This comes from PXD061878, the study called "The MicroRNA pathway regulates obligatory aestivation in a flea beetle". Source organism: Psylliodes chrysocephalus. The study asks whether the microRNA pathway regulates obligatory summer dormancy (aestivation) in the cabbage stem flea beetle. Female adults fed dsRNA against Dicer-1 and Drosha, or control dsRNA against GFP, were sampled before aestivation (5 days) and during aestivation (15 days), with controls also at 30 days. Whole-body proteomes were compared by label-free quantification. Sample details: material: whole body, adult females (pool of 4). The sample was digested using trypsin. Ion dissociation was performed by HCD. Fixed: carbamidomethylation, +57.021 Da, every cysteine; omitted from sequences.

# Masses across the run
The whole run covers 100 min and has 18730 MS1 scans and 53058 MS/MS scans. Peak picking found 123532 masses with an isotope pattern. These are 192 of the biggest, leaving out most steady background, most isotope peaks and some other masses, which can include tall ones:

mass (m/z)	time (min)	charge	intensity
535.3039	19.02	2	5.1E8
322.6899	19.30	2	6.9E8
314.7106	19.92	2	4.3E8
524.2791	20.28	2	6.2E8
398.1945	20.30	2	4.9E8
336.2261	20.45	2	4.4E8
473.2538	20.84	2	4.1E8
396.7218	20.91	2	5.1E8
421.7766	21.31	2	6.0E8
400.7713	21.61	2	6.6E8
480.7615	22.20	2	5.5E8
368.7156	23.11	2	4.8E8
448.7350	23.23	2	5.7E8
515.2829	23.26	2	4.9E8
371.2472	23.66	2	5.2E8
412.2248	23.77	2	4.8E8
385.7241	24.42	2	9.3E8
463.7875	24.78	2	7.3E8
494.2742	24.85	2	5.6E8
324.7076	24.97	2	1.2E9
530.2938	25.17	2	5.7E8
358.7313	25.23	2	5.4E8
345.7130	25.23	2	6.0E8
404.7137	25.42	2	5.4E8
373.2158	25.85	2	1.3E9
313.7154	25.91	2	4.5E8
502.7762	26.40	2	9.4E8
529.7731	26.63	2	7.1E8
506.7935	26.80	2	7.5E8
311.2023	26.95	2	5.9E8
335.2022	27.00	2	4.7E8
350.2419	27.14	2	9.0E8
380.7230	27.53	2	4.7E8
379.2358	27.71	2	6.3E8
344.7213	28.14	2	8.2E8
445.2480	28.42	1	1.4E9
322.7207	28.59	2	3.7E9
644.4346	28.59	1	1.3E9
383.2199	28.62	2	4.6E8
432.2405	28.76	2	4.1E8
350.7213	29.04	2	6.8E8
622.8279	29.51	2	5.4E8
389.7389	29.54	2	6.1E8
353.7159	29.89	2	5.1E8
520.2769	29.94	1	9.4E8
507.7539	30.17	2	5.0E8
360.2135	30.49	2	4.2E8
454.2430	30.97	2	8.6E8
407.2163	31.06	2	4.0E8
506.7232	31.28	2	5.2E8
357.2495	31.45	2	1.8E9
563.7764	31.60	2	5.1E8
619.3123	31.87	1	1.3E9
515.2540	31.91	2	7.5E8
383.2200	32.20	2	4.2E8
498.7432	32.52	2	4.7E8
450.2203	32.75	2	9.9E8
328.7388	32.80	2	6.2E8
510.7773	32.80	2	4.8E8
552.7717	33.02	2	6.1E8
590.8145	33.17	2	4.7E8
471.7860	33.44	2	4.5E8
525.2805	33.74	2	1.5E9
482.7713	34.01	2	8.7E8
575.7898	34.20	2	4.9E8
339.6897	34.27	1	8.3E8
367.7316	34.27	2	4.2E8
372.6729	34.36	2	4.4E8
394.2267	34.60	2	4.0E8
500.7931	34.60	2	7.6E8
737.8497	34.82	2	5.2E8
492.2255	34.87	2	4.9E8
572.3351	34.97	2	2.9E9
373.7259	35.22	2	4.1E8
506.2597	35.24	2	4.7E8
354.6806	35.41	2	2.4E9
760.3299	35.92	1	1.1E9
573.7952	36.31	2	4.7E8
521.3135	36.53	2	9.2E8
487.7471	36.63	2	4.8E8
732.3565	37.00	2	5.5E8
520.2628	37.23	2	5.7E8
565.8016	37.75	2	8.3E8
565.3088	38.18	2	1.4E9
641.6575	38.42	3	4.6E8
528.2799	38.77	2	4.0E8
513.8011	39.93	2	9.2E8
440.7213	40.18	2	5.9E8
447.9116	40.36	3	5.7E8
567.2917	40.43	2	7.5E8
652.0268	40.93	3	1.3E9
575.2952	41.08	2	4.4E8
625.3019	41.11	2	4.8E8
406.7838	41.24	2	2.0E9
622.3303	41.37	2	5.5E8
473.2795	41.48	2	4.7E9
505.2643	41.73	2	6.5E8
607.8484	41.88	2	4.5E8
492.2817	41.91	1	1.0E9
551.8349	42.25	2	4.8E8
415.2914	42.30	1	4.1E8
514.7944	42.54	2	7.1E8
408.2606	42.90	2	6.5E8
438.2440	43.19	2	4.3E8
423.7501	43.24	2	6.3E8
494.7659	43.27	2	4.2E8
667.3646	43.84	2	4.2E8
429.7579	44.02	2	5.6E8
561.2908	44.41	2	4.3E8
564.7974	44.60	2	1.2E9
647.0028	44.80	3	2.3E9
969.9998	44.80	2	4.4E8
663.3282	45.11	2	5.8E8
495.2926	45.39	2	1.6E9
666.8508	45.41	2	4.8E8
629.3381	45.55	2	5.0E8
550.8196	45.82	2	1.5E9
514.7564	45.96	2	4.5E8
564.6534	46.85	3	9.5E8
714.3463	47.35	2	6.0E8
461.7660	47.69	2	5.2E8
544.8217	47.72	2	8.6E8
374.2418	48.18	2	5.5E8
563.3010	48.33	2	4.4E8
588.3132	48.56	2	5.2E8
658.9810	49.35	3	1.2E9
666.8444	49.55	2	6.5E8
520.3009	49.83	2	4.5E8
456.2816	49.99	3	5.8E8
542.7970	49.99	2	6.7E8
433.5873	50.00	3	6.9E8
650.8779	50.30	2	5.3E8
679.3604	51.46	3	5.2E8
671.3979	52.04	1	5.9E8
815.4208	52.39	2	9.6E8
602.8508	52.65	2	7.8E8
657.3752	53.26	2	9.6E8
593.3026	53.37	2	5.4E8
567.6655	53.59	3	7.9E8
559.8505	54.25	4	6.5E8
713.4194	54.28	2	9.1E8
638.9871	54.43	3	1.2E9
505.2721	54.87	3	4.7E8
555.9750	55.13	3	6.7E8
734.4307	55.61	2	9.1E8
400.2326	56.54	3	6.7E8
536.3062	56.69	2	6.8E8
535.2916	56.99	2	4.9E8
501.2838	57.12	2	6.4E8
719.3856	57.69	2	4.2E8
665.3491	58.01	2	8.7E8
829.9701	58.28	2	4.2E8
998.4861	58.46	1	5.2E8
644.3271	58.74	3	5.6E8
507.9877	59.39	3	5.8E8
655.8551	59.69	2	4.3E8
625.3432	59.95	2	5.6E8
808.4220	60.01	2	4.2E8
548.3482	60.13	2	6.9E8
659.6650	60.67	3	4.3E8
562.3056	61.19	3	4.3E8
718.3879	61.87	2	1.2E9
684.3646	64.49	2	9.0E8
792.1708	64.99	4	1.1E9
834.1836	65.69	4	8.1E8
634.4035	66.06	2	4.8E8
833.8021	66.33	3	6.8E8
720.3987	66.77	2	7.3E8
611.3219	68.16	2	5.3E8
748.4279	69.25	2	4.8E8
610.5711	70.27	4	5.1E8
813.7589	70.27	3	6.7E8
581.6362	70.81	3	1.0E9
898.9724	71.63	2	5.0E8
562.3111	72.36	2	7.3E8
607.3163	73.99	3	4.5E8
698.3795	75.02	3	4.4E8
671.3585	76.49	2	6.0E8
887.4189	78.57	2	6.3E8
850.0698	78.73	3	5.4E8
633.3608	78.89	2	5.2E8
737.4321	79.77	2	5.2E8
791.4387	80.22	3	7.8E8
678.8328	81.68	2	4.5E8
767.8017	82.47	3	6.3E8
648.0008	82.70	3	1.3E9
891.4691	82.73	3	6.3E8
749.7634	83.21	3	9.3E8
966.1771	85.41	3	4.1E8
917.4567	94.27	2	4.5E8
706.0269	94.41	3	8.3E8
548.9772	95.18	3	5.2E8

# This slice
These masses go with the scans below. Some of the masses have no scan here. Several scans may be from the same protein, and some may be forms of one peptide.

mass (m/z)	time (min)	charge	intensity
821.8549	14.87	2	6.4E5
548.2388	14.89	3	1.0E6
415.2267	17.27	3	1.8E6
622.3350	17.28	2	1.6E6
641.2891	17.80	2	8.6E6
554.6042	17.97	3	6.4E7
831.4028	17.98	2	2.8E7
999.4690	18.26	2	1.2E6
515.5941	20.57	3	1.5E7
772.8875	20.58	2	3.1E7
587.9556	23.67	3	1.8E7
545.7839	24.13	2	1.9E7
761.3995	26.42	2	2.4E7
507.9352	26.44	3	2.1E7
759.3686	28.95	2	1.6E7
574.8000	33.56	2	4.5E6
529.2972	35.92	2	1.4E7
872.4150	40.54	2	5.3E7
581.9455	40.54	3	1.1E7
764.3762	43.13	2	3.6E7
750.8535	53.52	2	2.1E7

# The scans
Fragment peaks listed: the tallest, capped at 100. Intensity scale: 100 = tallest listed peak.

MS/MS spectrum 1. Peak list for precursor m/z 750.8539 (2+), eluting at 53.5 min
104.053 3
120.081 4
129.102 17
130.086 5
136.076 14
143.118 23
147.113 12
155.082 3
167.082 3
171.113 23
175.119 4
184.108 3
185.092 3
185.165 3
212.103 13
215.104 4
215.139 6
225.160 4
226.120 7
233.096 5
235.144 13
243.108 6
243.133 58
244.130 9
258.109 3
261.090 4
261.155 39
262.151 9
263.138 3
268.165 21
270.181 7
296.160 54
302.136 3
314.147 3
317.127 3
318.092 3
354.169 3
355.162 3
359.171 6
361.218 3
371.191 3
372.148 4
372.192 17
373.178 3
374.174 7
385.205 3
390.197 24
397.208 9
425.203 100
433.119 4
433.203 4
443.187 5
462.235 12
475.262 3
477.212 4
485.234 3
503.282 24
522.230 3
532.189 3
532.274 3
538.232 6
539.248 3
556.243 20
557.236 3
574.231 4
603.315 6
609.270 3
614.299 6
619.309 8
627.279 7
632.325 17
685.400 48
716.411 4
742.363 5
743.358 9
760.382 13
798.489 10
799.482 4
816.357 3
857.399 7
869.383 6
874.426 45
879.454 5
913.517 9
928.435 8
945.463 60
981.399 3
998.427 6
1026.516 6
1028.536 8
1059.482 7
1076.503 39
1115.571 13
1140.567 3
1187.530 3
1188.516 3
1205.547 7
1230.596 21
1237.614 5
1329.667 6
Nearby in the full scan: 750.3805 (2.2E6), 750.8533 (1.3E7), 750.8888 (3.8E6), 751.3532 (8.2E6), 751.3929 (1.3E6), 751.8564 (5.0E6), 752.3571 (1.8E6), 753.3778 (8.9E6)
Fragment matches: 425.203 [b4], 945.463 [y8], 243.133 [internal LE], 296.160 [b3], 874.426 [y7], 1076.503 [y9], 261.155 [y2], 503.282 [y4], 390.197 [y3], 268.165 [a3], 556.243 [b5], 129.102 [y1-H2O], 632.325 [y5], 760.382 [y6], 147.113 [y1], 397.208 [a4], 244.130 [y2-NH3], 743.358 [y6-NH3], 928.435 [y8-NH3], 857.399 [y7-NH3], 374.174 [internal LEM], 1059.482 [y9-NH3], 1205.547 [y10], 627.279 [b6], 215.139 [internal LE-CO], 869.383 [b8], 243.108 [internal NQ], 998.427 [b9], 538.232 [b5-H2O], 233.096 [internal EM-CO], 443.187 [internal ANQE], 130.086 [y1-NH3], 261.090 [internal EM], 1188.516 [y10-NH3], 485.234 [internal NQEL], 104.053 [immonium M], 155.082 [a2], 1187.530 [y10-H2O], 258.109 [internal QE], 609.270 [b6-H2O], 314.147 [internal ANQ], 371.191 [internal QEL], 317.127 [internal MAN], 981.399 [b9-NH3]
Rank 1: [Gln->pyro-Glu]-QALEMANQELENK
Assignment confidence: confident, 99%
Other possibilities: n/a
From: Tropomyosin (PSYICH_LOCUS13360, A0A9P0GL25)

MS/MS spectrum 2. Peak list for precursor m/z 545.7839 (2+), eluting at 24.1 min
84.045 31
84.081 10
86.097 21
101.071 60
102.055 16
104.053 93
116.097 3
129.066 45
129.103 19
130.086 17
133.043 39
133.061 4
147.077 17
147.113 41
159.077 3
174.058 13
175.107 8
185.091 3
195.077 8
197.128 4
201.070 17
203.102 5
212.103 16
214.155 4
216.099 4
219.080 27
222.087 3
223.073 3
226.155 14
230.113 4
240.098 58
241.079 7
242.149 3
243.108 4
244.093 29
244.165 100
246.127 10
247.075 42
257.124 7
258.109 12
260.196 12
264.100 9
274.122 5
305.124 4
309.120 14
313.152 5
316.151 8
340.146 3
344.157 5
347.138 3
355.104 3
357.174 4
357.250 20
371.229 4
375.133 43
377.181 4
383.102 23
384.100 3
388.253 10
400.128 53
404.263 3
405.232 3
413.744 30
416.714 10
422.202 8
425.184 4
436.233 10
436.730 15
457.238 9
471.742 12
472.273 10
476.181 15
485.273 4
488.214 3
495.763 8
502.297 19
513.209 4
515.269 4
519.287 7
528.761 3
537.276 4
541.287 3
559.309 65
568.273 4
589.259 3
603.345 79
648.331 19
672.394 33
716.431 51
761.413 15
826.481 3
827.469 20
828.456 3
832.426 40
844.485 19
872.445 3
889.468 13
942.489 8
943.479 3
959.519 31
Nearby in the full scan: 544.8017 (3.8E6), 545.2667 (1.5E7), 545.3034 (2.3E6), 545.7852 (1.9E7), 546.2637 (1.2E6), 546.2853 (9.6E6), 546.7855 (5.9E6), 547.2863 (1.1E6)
Fragment matches: 104.053 [immonium M], 603.345 [y5], 101.071 [immonium Q], 716.431 [y6], 375.133 [b3], 247.075 [b2], 147.113 [y1], 959.519 [y8], 84.045 [immonium Q-NH3], 413.744 [y7-H2O 2+], 219.080 [a2], 86.097 [immonium L/I], 827.469 [y7-NH3], 502.297 [y4], 129.103 [y1-H2O], 844.485 [y7], 130.086 [y1-NH3], 471.742 [y8-NH3 2+], 260.196 [y2], 84.081 [immonium K-NH3], 388.253 [y3], 457.238 [internal QLTN], 942.489 [y8-NH3], 344.157 [internal TNQ], 371.229 [y3-NH3], 537.276 [precursor-NH3 2+], 485.273 [y4-NH3], 357.174 [internal DQL], 826.481 [y7-H2O], 589.259 [b5], 347.138 [a3], 488.214 [b4]
Rank 1: MDQLTNQLK
Assignment confidence: confident, 99%
Other possibilities: n/a
From: Tropomyosin (PSYICH_LOCUS13360, A0A9P0GL25)
Probably mixed in: EQCLSDLPK, 2+, precursor 545.27. Ions: 244.165 [y2], 258.109 [b2], 357.250 [y3], 472.273 [y4], 559.309 [y5], 672.394 [y6], 832.426 [y7]

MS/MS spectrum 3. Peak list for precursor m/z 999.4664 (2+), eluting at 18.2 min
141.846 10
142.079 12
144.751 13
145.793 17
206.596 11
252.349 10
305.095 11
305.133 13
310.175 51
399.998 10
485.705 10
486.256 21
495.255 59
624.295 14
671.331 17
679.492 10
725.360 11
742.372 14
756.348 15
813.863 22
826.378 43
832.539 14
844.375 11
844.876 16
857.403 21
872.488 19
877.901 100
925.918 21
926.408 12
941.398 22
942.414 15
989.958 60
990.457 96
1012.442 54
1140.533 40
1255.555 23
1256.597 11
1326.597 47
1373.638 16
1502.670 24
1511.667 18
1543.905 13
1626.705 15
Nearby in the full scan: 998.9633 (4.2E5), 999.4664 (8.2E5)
Fragment matches: 877.901 [y16 2+], 990.457 [precursor-NH3 2+], 989.958 [precursor-H2O 2+], 495.255 [y4], 1012.442 [y9], 310.175 [y2], 1326.597 [y12], 826.378 [y7], 1140.533 [y10], 1502.670 [b14], 1255.555 [y11], 941.398 [y8], 813.863 [y15 2+], 925.918 [b17 2+], 857.403 [b8], 486.256 [b4], 1511.667 [y14], 671.331 [b6], 1373.638 [b13], 844.876 [b16 2+ M+1], 1626.705 [y15], 942.414 [y17 2+], 756.348 [y14 2+], 624.295 [y5], 742.372 [b7], 844.375 [b16 2+], 725.360 [b7-NH3]
Rank 1: LEKDNAADKADAMEGQYK via the M+1 peak
Assignment confidence: confident, 99%
Other possibilities: n/a
From: Tropomyosin (PSYICH_LOCUS13360, A0A9P0GL25)

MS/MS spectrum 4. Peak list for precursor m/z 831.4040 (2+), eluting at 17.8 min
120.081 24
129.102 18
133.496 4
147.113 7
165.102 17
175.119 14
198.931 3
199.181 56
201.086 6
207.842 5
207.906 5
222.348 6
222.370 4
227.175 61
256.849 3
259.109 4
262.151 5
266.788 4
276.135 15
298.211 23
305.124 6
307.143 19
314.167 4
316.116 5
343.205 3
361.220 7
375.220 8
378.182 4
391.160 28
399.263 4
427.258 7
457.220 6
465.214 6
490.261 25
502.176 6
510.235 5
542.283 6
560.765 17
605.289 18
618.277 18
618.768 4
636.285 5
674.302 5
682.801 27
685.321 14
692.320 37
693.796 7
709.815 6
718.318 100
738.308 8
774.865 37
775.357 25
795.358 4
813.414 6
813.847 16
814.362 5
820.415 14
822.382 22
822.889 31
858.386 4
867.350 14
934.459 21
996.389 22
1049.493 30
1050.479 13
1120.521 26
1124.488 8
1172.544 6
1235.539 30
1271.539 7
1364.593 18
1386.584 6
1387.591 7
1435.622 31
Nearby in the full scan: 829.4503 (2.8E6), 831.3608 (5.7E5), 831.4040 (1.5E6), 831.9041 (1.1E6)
Fragment matches: 718.318 [y13 2+], 227.175 [b2], 199.181 [a2], 774.865 [y14 2+], 692.320 [y6], 822.889 [precursor-NH3 2+], 1435.622 [y13], 1049.493 [y9], 1235.539 [y11], 682.801 [y12 2+], 1120.521 [y10], 490.261 [y4], 298.211 [b3], 934.459 [y8], 1364.593 [y12], 605.289 [y5], 618.277 [y11 2+], 560.765 [y10 2+], 175.119 [y1], 820.415 [y7], 361.220 [y3], 427.258 [b4], 201.086 [internal AE], 542.283 [b5], 1172.544 [b11], 262.151 [y2], 316.116 [internal AED], 399.263 [a4], 343.205 [y3-H2O]
Rank 1: LLAEDADNKSDEVSR
Assignment confidence: confident, 99%
Other possibilities: n/a
From: Tropomyosin (PSYICH_LOCUS13360, A0A9P0GL25)

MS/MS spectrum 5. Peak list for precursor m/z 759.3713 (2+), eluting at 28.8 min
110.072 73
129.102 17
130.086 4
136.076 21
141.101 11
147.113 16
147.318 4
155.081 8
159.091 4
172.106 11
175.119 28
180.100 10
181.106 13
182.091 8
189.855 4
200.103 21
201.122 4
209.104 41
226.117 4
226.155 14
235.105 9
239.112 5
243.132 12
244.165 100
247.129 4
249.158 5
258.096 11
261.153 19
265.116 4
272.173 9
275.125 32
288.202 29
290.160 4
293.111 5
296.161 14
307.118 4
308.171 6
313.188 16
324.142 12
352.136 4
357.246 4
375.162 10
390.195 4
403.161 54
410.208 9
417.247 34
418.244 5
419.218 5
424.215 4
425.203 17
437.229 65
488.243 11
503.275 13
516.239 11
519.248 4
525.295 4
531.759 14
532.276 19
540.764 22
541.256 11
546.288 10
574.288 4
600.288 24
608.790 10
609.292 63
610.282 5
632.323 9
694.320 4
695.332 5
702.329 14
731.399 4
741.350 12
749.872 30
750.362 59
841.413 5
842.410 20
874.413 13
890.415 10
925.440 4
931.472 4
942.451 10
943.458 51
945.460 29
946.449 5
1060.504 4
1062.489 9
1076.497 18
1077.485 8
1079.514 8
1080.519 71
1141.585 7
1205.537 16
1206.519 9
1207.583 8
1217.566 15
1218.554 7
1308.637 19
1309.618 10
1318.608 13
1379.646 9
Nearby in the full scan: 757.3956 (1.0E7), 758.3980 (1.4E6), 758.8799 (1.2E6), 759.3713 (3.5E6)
Against scan 1, the neutral mass is about 17.03 Da heavier. Recurring here: that scan's y2, y3, y4, y5, y7, y8, y9 and y10. Moved by the same mass: scan 1's b3 to 313.188.
Fragment matches: 750.362 [precursor-H2O 2+], 945.460 [y8], 200.103 [b2], 261.153 [y2], 1076.497 [y9], 425.203 [b4-NH3], 129.102 [y1-H2O], 147.113 [y1], 313.188 [b3], 1205.537 [y10], 296.161 [b3-NH3], 503.275 [y4], 874.413 [y7], 1318.608 [y11], 172.106 [a2], 632.323 [y5], 182.091 [b2-H2O], 695.332 [y12 2+], 390.195 [y3], 424.215 [b4-H2O], 130.086 [y1-NH3]
Rank 1: QALEMANQELENK
Assignment confidence: probable, 90%
Other possibilities: n/a
From: Tropomyosin (PSYICH_LOCUS13360, A0A9P0GL25)

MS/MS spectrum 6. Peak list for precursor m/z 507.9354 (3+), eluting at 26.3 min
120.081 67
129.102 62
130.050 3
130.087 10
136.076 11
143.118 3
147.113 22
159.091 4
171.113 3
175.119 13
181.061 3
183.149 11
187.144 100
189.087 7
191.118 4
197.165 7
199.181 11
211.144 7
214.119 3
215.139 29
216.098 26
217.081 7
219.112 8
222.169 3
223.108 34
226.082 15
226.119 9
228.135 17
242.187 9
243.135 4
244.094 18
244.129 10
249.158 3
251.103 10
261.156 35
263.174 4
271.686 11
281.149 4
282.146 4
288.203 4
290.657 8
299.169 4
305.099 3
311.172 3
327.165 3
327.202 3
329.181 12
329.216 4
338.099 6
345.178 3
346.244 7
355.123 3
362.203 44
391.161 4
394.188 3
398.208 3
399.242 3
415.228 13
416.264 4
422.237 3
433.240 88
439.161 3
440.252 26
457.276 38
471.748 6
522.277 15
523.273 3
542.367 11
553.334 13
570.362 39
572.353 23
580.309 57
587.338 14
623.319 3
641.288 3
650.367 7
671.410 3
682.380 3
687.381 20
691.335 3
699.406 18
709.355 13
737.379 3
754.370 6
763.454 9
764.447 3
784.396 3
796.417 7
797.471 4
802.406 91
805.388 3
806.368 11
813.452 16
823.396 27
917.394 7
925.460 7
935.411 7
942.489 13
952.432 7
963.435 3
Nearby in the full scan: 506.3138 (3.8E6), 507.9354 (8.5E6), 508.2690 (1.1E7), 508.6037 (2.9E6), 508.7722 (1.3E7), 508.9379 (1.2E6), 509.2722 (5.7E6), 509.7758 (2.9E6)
Fragment matches: 433.240 [y4], 120.081 [immonium F], 129.102 [y1-H2O], 580.309 [y5], 362.203 [y3], 570.362 [b5], 457.276 [b4], 261.156 [y2], 215.139 [internal IE-CO], 823.396 [y7], 440.252 [b4-NH3], 216.098 [internal SQ], 147.113 [y1], 244.094 [internal EN], 699.406 [b6], 813.452 [b7], 226.082 [internal EN-H2O], 942.489 [b8], 415.228 [y4-H2O], 553.334 [b5-NH3], 709.355 [y6], 329.181 [internal LSQ], 542.367 [a5], 806.368 [y7-NH3], 130.087 [y1-NH3], 244.129 [y2-NH3], 242.187 [b2], 290.657 [y5 2+], 219.112 [internal FA], 925.460 [b8-NH3], 796.417 [b7-NH3], 935.411 [y8-NH3], 952.432 [y8], 471.748 [b8 2+], 329.216 [b3], 282.146 [y5-NH3 2+], 243.135 [internal IE], 191.118 [internal FA-CO], 391.161 [internal NEF], 691.335 [y6-H2O], 345.178 [y3-NH3], 311.172 [internal LSQ-H2O], 671.410 [a6], 682.380 [b6-NH3], 805.388 [y7-H2O]
Rank 1: KLSQIENEFATNK
Assignment confidence: confident, 99%
Other possibilities: n/a
From: Tropomyosin (PSYICH_LOCUS13360, A0A9P0GL25)

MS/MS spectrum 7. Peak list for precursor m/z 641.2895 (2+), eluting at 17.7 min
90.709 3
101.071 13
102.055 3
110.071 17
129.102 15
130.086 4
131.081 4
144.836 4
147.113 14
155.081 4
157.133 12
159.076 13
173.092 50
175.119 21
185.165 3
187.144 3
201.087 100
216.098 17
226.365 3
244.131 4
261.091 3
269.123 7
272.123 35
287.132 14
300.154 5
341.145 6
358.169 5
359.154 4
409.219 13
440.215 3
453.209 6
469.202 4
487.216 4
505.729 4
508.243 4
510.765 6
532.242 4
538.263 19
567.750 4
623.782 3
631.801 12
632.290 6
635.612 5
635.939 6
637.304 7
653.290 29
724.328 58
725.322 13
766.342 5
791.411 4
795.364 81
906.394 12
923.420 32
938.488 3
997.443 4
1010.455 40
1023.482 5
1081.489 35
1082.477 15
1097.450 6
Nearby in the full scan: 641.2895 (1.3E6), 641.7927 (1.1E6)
Fragment matches: 201.087 [b2], 795.364 [y7], 724.328 [y6], 173.092 [a2], 1010.455 [y9], 1081.489 [y10], 272.123 [b3], 923.420 [y8], 653.290 [y5], 175.119 [y1], 538.263 [y4], 216.098 [internal SQ], 287.132 [internal ASQ], 101.071 [immonium Q], 159.076 [internal AS], 409.219 [y3], 906.394 [y8-NH3], 269.123 [internal ASQ-H2O], 341.145 [b4-H2O], 632.290 [precursor-H2O 2+], 453.209 [y8-H2O 2+], 469.202 [b5-H2O], 359.154 [b4], 131.081 [internal AS-CO], 487.216 [b5], 244.131 [a3], 505.729 [y9 2+], 532.242 [y10-H2O 2+], 102.055 [immonium E]
Rank 1: AEASQAADESFR
Assignment confidence: confident, 99%
Other possibilities: n/a
From: Tropomyosin (PSYICH_LOCUS13360, A0A9P0GL25)

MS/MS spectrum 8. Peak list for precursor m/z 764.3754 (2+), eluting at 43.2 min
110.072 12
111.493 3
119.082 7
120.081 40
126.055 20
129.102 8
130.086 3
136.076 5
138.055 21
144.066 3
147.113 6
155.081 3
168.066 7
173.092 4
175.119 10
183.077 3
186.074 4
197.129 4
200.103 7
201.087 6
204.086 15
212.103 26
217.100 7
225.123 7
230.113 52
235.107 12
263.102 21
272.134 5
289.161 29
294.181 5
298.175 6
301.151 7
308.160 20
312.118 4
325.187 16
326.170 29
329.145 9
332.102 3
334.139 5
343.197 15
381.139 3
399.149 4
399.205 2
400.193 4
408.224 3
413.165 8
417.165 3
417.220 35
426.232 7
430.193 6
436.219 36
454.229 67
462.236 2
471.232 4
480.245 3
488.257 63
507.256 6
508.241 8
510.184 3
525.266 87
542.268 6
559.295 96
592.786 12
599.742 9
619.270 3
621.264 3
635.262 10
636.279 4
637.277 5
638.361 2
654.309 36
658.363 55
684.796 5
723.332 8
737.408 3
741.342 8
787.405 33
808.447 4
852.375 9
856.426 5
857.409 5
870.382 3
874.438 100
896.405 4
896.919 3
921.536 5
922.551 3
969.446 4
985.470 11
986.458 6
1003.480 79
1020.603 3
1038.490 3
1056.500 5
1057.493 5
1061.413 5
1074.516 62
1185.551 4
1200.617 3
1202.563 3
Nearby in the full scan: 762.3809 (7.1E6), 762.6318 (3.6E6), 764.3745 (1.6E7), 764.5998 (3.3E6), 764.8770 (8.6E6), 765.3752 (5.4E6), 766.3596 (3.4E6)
Fragment matches: 874.438 [y8], 559.295 [y5], 525.266 [b5], 1003.480 [y9], 454.229 [b4], 488.257 [y4], 1074.516 [y10], 658.363 [y6], 230.113 [internal TQ], 654.309 [b6], 436.219 [b4-H2O], 417.220 [y3], 787.405 [y7], 289.161 [y2], 326.170 [b3], 212.103 [internal TQ-H2O], 308.160 [b3-H2O], 325.187 [internal LTQ-H2O], 343.197 [internal LTQ], 592.786 [y11-H2O 2+], 985.470 [y9-H2O], 175.119 [y1], 329.145 [internal QAE], 852.375 [b8-H2O], 723.332 [b7-H2O], 508.241 [b5-NH3], 741.342 [b7], 225.123 [b2], 301.151 [internal TQA], 426.232 [a4], 200.103 [internal QA], 430.193 [internal TQAE], 986.458 [y9-NH3], 507.256 [b5-H2O], 298.175 [a3], 542.268 [y5-NH3], 201.087 [internal AE], 637.277 [b6-NH3], 1057.493 [y10-NH3], 857.409 [y8-NH3], 1056.500 [y10-H2O], 856.426 [y8-H2O], 272.134 [y2-NH3], 197.129 [a2], 471.232 [y4-NH3], 400.193 [y3-NH3], 1185.551 [y11-NH3], 173.092 [internal AE-CO], 969.446 [b9], 870.382 [b8], 183.077 [internal AE-H2O], 417.165 [internal AESE]
Rank 1: [Gln->pyro-Glu]-QLTQAESEVAAQNR
Assignment confidence: confident, 99%
Other possibilities: n/a
From: Tropomyosin (PSYICH_LOCUS13360, A0A9P0GL25)

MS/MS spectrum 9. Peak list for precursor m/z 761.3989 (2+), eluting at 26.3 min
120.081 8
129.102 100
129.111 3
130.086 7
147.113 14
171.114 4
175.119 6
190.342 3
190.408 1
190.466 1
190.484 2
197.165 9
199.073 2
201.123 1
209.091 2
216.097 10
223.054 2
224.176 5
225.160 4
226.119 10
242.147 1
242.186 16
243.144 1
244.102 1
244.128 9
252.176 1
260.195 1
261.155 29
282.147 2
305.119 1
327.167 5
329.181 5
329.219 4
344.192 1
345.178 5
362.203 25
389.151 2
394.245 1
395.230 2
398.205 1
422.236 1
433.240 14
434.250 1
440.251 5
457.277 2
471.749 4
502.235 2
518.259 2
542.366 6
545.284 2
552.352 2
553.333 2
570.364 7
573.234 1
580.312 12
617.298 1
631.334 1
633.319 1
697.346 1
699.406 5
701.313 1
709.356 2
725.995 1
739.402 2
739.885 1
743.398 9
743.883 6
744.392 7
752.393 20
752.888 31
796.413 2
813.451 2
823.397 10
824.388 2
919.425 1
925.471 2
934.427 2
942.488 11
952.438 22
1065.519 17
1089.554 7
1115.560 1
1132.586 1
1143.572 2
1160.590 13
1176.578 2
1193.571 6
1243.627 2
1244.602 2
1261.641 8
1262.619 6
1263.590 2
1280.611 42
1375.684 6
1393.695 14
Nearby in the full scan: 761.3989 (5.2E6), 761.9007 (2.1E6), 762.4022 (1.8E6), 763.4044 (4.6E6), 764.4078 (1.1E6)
Same neutral mass as scan 6, at another charge and at about the same time. Recurring here: scan 6's y1, y2, y3, y4, y5, y6, y7 and y8.
Fragment matches: 129.102 [y1-H2O], 1280.611 [y11], 752.888 [precursor-NH3 2+], 261.155 [y2], 362.203 [y3], 952.438 [y8], 752.393 [precursor-H2O 2+], 1065.519 [y9], 242.186 [b2], 433.240 [y4], 1393.695 [y12], 147.113 [y1], 1160.590 [b10], 580.312 [y5], 942.488 [b8], 216.097 [internal SQ], 823.397 [y7], 244.128 [y2-NH3], 120.081 [immonium F], 1261.641 [b11], 570.364 [b5], 1089.554 [b9], 130.086 [y1-NH3], 1375.684 [b12], 542.366 [a5], 1193.571 [y10], 329.181 [internal LSQ], 440.251 [b4-NH3], 699.406 [b6], 345.178 [y3-NH3], 224.176 [b2-H2O], 225.160 [b2-NH3], 471.749 [b8 2+], 329.219 [b3], 1263.590 [y11-NH3], 813.451 [b7], 709.356 [y6], 545.284 [b9 2+], 1143.572 [b10-NH3], 925.471 [b8-NH3], 457.277 [b4], 553.333 [b5-NH3], 1243.627 [b11-H2O], 1244.602 [b11-NH3], 552.352 [b5-H2O], 934.427 [y8-H2O], 796.413 [b7-NH3], 243.144 [y2-H2O], 201.123 [internal LS], 697.346 [y12 2+], 344.192 [y3-H2O]
Rank 1: KLSQIENEFATNK
Assignment confidence: confident, 99%
Other possibilities: n/a
From: Tropomyosin (PSYICH_LOCUS13360, A0A9P0GL25)

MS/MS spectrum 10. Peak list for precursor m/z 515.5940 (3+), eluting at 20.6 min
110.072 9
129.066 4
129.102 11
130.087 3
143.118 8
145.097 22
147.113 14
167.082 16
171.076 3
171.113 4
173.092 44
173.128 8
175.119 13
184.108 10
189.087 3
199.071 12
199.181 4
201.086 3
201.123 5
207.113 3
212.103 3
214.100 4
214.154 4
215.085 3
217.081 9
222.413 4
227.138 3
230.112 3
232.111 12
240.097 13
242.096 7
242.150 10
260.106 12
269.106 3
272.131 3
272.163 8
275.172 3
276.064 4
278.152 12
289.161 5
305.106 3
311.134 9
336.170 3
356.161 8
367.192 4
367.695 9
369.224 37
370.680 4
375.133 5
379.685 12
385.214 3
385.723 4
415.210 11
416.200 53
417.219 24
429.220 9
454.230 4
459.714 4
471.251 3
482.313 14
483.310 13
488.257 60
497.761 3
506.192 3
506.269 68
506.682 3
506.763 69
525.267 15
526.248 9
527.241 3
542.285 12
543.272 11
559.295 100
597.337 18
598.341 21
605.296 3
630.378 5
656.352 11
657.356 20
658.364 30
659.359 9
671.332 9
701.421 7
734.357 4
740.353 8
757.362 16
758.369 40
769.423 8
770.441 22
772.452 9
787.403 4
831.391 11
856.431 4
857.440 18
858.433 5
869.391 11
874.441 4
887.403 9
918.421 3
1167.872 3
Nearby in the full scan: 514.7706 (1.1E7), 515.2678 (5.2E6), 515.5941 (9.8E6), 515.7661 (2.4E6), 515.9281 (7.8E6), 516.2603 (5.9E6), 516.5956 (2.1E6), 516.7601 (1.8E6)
Compared with scan 8, the neutral mass is about 17.02 Da heavier. The peaks in common include scan 8's y1, y2, y3, y4, y5, y6, y7 and y8. Shifted by that mass: scan 8's b2 to 242.150, b4 to 471.251, b5 to 542.285, b6 to 671.332, b7 to 758.369.
Fragment matches: 559.295 [y5], 488.257 [y4], 758.369 [b7], 658.364 [y6], 417.219 [y3], 525.267 [b5-NH3], 175.119 [y1], 542.285 [b5], 869.391 [b8-H2O], 242.150 [b2], 887.403 [b8], 671.332 [b6], 740.353 [b7-H2O], 289.161 [y2], 454.230 [b4-NH3], 856.431 [y8-H2O], 874.441 [y8], 787.403 [y7], 214.154 [a2], 272.131 [y2-NH3], 471.251 [b4]
Rank 1: QLTQAESEVAAQNR
Assignment confidence: confident, 99%
Other possibilities: n/a
From: Tropomyosin (PSYICH_LOCUS13360, A0A9P0GL25)

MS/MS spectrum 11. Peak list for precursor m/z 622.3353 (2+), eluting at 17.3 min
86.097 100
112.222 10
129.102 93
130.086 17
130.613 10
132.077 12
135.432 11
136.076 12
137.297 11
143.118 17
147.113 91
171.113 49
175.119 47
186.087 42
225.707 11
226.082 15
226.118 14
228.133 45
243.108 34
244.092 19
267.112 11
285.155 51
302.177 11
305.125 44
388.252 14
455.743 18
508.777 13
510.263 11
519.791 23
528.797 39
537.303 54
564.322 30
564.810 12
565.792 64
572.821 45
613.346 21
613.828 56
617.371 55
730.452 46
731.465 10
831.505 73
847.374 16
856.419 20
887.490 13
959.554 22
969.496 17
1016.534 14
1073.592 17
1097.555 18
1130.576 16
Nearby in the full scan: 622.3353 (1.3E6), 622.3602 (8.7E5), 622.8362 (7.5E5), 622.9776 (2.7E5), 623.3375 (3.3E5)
Fragment matches: 86.097 [immonium L/I], 129.102 [y1-H2O], 147.113 [y1], 565.792 [y9 2+], 228.133 [b2], 856.419 [b7], 1097.555 [b9], 969.496 [b8], 130.086 [y1-NH3], 1130.576 [y9], 1016.534 [y8], 388.252 [y3], 887.490 [y7]
Rank 1: INEEVRDLQK
Assignment confidence: probable, 95%
Other possibilities: n/a
From: Tropomyosin (PSYICH_LOCUS13360, A0A9P0GL25)
Probably mixed in: VANQTLSNLKR, 2+, precursor 622.36. Ions: 171.113 [b2], 175.119 [y1], 285.155 [b3], 617.371 [y5], 730.452 [y6], 831.505 [y7], 959.554 [y8]

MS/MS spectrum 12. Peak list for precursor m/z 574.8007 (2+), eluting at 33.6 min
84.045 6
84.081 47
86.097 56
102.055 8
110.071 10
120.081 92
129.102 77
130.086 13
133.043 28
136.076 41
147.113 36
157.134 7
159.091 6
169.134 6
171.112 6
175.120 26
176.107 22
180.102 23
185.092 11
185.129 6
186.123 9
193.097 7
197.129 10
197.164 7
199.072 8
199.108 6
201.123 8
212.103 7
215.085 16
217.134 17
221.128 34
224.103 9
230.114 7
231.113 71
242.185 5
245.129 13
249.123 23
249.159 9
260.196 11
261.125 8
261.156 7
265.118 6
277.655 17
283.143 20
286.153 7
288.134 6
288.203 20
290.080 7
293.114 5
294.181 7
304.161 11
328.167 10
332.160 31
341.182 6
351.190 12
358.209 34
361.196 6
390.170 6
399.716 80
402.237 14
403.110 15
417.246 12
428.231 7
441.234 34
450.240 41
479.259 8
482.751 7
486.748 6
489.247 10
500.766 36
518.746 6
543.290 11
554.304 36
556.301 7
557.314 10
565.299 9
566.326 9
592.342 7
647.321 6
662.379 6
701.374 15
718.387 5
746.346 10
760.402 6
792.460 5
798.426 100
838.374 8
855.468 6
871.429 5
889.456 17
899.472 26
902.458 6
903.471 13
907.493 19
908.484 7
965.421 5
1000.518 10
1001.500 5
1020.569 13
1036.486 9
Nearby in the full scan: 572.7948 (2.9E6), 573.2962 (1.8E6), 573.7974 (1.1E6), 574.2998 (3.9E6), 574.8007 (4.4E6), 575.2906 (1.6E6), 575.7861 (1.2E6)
Fragment matches: 798.426 [y6], 120.081 [immonium F], 399.716 [y6 2+], 231.113 [b2-H2O], 86.097 [immonium L/I], 450.240 [y7 2+], 554.304 [y4], 500.766 [y8 2+], 441.234 [y7-H2O 2+], 221.128 [a2], 332.160 [b3-H2O], 175.120 [y1], 899.472 [y7], 249.123 [b2], 277.655 [y4 2+], 217.134 [internal PF-CO], 701.374 [y5], 245.129 [internal PF], 351.190 [y5 2+], 417.246 [y3], 304.161 [y2], 1000.518 [y8], 110.071 [immonium H], 102.055 [immonium E], 286.153 [y2-H2O], 199.108 [internal TP], 171.112 [internal TP-CO], 84.045 [immonium E-H2O]
Rank 1: FTTPFHLER via the M+1 peak
Assignment confidence: probable, 90%
Other possibilities: n/a
From: Eukaryotic translation initiation factor 3 subunit A (PSYICH_LOCUS3804, A0A9P0CN51)
Probably mixed in: KLDTVINAFK, 2+, precursor 574.84. Ions: 147.113 [y1], 242.185 [b2], 294.181 [y2], 479.259 [y4], 592.342 [y5], 792.460 [y7], 907.493 [y8], 1020.569 [y9]

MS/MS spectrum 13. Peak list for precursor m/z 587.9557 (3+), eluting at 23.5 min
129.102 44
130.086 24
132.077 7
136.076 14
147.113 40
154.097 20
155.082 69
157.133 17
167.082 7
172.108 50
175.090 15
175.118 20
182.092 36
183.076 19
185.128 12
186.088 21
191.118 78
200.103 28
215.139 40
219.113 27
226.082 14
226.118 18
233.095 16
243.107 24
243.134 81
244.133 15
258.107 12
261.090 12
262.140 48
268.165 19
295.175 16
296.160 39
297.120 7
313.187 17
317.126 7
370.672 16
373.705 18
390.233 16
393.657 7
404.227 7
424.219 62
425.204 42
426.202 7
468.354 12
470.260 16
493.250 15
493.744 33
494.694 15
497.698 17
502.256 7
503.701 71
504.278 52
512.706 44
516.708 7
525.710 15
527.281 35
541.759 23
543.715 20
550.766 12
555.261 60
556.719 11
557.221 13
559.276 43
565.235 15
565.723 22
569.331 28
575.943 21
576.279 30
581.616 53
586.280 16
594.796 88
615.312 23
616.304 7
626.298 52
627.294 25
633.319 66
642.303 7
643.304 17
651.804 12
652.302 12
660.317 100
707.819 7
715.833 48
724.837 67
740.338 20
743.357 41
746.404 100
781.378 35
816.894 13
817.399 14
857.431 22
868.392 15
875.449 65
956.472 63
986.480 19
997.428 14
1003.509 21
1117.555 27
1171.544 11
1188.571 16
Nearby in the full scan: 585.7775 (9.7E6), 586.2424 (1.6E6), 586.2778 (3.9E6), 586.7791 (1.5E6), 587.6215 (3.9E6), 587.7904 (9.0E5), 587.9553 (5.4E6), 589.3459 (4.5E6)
Fragment matches: 746.404 [y6], 660.317 [y11 2+], 594.796 [y10 2+], 243.134 [internal LE], 724.837 [y12 2+], 633.319 [y5], 875.449 [y7], 424.219 [b4-H2O], 555.261 [b5-H2O], 581.616 [precursor-H2O 3+], 504.278 [y4], 626.298 [b6-H2O], 172.108 [a2], 262.140 [y2], 715.833 [y12-H2O 2+], 129.102 [y1-H2O], 559.276 [y9 2+], 425.204 [b4-NH3], 147.113 [y1], 215.139 [internal LE-CO], 296.160 [b3-NH3], 182.092 [b2-H2O], 781.378 [y13 2+], 493.744 [y8-NH3 2+], 200.103 [b2], 1117.555 [y9], 130.086 [y1-NH3], 243.107 [internal NQ], 615.312 [y5-H2O], 857.431 [y7-H2O], 1003.509 [y8], 186.088 [internal AN], 740.338 [b7-H2O], 986.480 [y8-NH3], 183.076 [b2-NH3], 373.705 [y6 2+], 313.187 [b3], 157.133 [internal AL-CO], 390.233 [y3], 295.175 [b3-H2O], 233.095 [internal EM-CO], 586.280 [y10-NH3 2+], 493.250 [y8-H2O 2+], 868.392 [b8-H2O], 817.399 [y14 2+ M+1], 816.894 [y14 2+], 258.107 [internal QE], 261.090 [internal EM], 185.128 [internal AL], 652.302 [y11-NH3 2+ M+1], 651.804 [y11-NH3 2+], 550.766 [y9-NH3 2+], 502.256 [y8 2+], 317.126 [internal MAN]
Rank 1: QALEMANQELENKDK via the M+1 peak
Assignment confidence: confident, 99%
Other possibilities: n/a
From: Tropomyosin (PSYICH_LOCUS13360, A0A9P0GL25)

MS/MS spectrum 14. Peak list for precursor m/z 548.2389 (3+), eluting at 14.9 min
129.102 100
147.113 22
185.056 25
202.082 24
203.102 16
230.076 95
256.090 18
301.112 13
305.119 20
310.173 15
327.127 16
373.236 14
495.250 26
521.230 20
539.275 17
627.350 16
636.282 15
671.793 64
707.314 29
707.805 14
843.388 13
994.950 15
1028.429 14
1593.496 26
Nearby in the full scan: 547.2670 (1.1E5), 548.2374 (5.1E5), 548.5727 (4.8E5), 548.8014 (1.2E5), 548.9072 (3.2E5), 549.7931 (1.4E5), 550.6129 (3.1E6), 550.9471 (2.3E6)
Fragment matches: 129.102 [y1-H2O], 230.076 [b2], 671.793 [y12 2+], 707.314 [y13 2+], 495.250 [y4], 202.082 [a2], 147.113 [y1], 636.282 [y11 2+], 310.173 [y2], 1028.429 [y9], 301.112 [b3]
Rank 1: DNAADKADAM[Oxidation]EGQYK
Assignment confidence: confident, 99%
Other possibilities: n/a
From: Tropomyosin (PSYICH_LOCUS13360, A0A9P0GL25)

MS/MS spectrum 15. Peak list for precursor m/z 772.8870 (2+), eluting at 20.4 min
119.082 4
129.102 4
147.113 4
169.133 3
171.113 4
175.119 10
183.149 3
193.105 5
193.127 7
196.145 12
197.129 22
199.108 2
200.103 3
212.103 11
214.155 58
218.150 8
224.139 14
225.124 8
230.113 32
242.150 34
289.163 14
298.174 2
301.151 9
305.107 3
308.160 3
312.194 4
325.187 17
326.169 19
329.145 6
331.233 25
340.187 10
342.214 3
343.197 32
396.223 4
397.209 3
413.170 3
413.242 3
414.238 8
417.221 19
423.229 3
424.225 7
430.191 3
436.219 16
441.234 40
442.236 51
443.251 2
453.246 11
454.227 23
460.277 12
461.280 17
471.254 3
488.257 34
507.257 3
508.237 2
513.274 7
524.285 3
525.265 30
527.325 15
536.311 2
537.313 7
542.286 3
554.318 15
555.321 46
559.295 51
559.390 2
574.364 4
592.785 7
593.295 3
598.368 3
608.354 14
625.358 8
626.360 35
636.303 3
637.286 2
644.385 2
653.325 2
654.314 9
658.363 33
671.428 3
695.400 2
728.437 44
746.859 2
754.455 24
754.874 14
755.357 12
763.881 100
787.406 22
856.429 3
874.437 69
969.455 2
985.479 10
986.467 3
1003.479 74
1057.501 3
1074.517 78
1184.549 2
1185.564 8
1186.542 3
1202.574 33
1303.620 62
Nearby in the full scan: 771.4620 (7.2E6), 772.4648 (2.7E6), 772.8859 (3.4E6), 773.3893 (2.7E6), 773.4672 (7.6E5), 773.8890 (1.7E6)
Same neutral mass as scan 10, at another charge and at about the same time. Recurring here: scan 10's y1, y2, y3, y4, y5, y6, y7 and y8.
Fragment matches: 763.881 [precursor-H2O 2+], 1074.517 [y10], 1003.479 [y9], 874.437 [y8], 1303.620 [y12], 214.155 [a2], 559.295 [y5], 242.150 [b2], 488.257 [y4], 658.363 [y6], 1202.574 [y11], 230.113 [internal TQ], 343.197 [b3], 525.265 [b5-NH3], 454.227 [b4-NH3], 787.406 [y7], 417.221 [y3], 326.169 [b3-NH3], 325.187 [b3-H2O], 289.163 [y2], 224.139 [b2-H2O], 453.246 [b4-H2O], 212.103 [internal TQ-H2O], 175.119 [y1], 301.151 [internal TQA], 654.314 [b6-NH3], 225.124 [b2-NH3], 592.785 [y11-H2O 2+], 329.145 [internal QAE], 171.113 [internal VA], 524.285 [b5-H2O], 200.103 [internal QA], 471.254 [b4], 430.191 [internal TQAE], 856.429 [y8-H2O], 969.455 [b9-NH3], 653.325 [b6-H2O]
Rank 1: QLTQAESEVAAQNR
Assignment confidence: confident, 99%
Other possibilities: n/a
From: Tropomyosin (PSYICH_LOCUS13360, A0A9P0GL25)

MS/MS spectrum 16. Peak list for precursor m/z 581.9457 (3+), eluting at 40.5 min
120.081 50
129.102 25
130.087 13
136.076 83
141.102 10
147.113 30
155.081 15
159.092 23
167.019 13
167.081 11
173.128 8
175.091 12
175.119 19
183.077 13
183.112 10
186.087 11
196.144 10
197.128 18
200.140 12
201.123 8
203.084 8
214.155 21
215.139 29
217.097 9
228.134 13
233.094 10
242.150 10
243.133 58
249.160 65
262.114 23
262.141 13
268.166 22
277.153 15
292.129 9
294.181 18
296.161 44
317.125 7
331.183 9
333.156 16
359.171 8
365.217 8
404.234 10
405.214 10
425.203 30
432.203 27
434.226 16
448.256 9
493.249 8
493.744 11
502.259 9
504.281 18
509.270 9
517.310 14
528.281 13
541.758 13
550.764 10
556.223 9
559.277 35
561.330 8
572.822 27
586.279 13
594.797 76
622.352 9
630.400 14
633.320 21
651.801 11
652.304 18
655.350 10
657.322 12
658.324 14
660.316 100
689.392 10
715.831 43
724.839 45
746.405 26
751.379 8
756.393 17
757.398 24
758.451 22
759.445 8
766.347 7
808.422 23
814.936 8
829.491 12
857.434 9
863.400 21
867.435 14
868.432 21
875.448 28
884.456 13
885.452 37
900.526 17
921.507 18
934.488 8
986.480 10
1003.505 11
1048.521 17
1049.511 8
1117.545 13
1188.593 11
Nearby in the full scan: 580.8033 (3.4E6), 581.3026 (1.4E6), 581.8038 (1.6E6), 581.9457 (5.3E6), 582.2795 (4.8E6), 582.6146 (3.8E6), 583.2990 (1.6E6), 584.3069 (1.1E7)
Relative to scan 1, this peptide measures about 243.12 Da heavier. Shared peaks include that scan's b3, b4 and y1. Moved by the same mass: that scan's y2 to 504.281 (y4 here), y3 to 633.320 (y5 here), y4 to 746.405 (y6 here), y5 to 875.448 (y7 here), y6 to 1003.505 (y8 here).
Fragment matches: 660.316 [y11 2+], 594.797 [y10 2+], 724.839 [y12 2+], 296.161 [b3], 715.831 [y12-H2O 2+], 559.277 [y9 2+], 147.113 [y1], 425.203 [b4], 875.448 [y7], 746.405 [y6], 129.102 [y1-H2O], 268.166 [a3], 633.320 [y5], 504.281 [y4], 155.081 [a2], 586.279 [y10-NH3 2+], 262.141 [y2], 1117.545 [y9], 130.087 [y1-NH3], 183.077 [b2], 1188.593 [y10], 1003.505 [y8], 651.801 [y11-NH3 2+], 493.744 [y8-NH3 2+], 550.764 [y9-NH3 2+], 986.480 [y8-NH3], 502.259 [y8 2+], 857.434 [y7-H2O], 493.249 [y8-H2O 2+], 317.125 [internal MAN]
Rank 1: [Gln->pyro-Glu]-QALEMANQELENKDK
Assignment confidence: confident, 99%
Other possibilities: n/a
From: Tropomyosin (PSYICH_LOCUS13360, A0A9P0GL25)
Probably mixed in: FNAAQLITQR, 2+, precursor 581.32. Ions: 175.119 [y1], 333.156 [b3], 517.310 [y4], 758.451 [y6], 829.491 [y7], 900.526 [y8]

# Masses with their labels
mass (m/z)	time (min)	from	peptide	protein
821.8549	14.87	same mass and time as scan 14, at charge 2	DNAADKADAM[Oxidation]EGQYK	Tropomyosin (A0A9P0GL25)
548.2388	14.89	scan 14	DNAADKADAM[Oxidation]EGQYK	Tropomyosin (A0A9P0GL25)
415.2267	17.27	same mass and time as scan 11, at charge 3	INEEVRDLQK	Tropomyosin (A0A9P0GL25)
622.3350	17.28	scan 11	INEEVRDLQK	Tropomyosin (A0A9P0GL25)
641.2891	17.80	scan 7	AEASQAADESFR	Tropomyosin (A0A9P0GL25)
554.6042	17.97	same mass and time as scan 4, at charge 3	LLAEDADNKSDEVSR	Tropomyosin (A0A9P0GL25)
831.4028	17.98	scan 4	LLAEDADNKSDEVSR	Tropomyosin (A0A9P0GL25)
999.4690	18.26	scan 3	LEKDNAADKADAMEGQYK via the M+1 peak	Tropomyosin (A0A9P0GL25)
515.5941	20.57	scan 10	QLTQAESEVAAQNR	Tropomyosin (A0A9P0GL25)
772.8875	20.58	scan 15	QLTQAESEVAAQNR	Tropomyosin (A0A9P0GL25)
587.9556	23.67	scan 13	QALEMANQELENKDK via the M+1 peak	Tropomyosin (A0A9P0GL25)
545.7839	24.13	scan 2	MDQLTNQLK	Tropomyosin (A0A9P0GL25)
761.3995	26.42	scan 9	KLSQIENEFATNK	Tropomyosin (A0A9P0GL25)
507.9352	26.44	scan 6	KLSQIENEFATNK	Tropomyosin (A0A9P0GL25)
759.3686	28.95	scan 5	QALEMANQELENK	Tropomyosin (A0A9P0GL25)
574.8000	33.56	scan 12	FTTPFHLER via the M+1 peak	Eukaryotic translation initiation factor 3 subunit A (A0A9P0CN51)
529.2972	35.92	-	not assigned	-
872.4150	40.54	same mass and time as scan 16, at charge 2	[Gln->pyro-Glu]-QALEMANQELENKDK	Tropomyosin (A0A9P0GL25)
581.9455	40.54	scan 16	[Gln->pyro-Glu]-QALEMANQELENKDK	Tropomyosin (A0A9P0GL25)
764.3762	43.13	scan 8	[Gln->pyro-Glu]-QLTQAESEVAAQNR	Tropomyosin (A0A9P0GL25)
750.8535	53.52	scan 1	[Gln->pyro-Glu]-QALEMANQELENK	Tropomyosin (A0A9P0GL25)

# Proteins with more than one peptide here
- Scans 1, 2, 3, 4, 5, 6, 7, 8, 9, 10, 11, 13, 14, 15 and 16: 10 peptides of Tropomyosin (PSYICH_LOCUS13360, A0A9P0GL25). These scans cover residues 13-30, 39-90, 114-125, 141-149 and 153-167 of its 284 residues.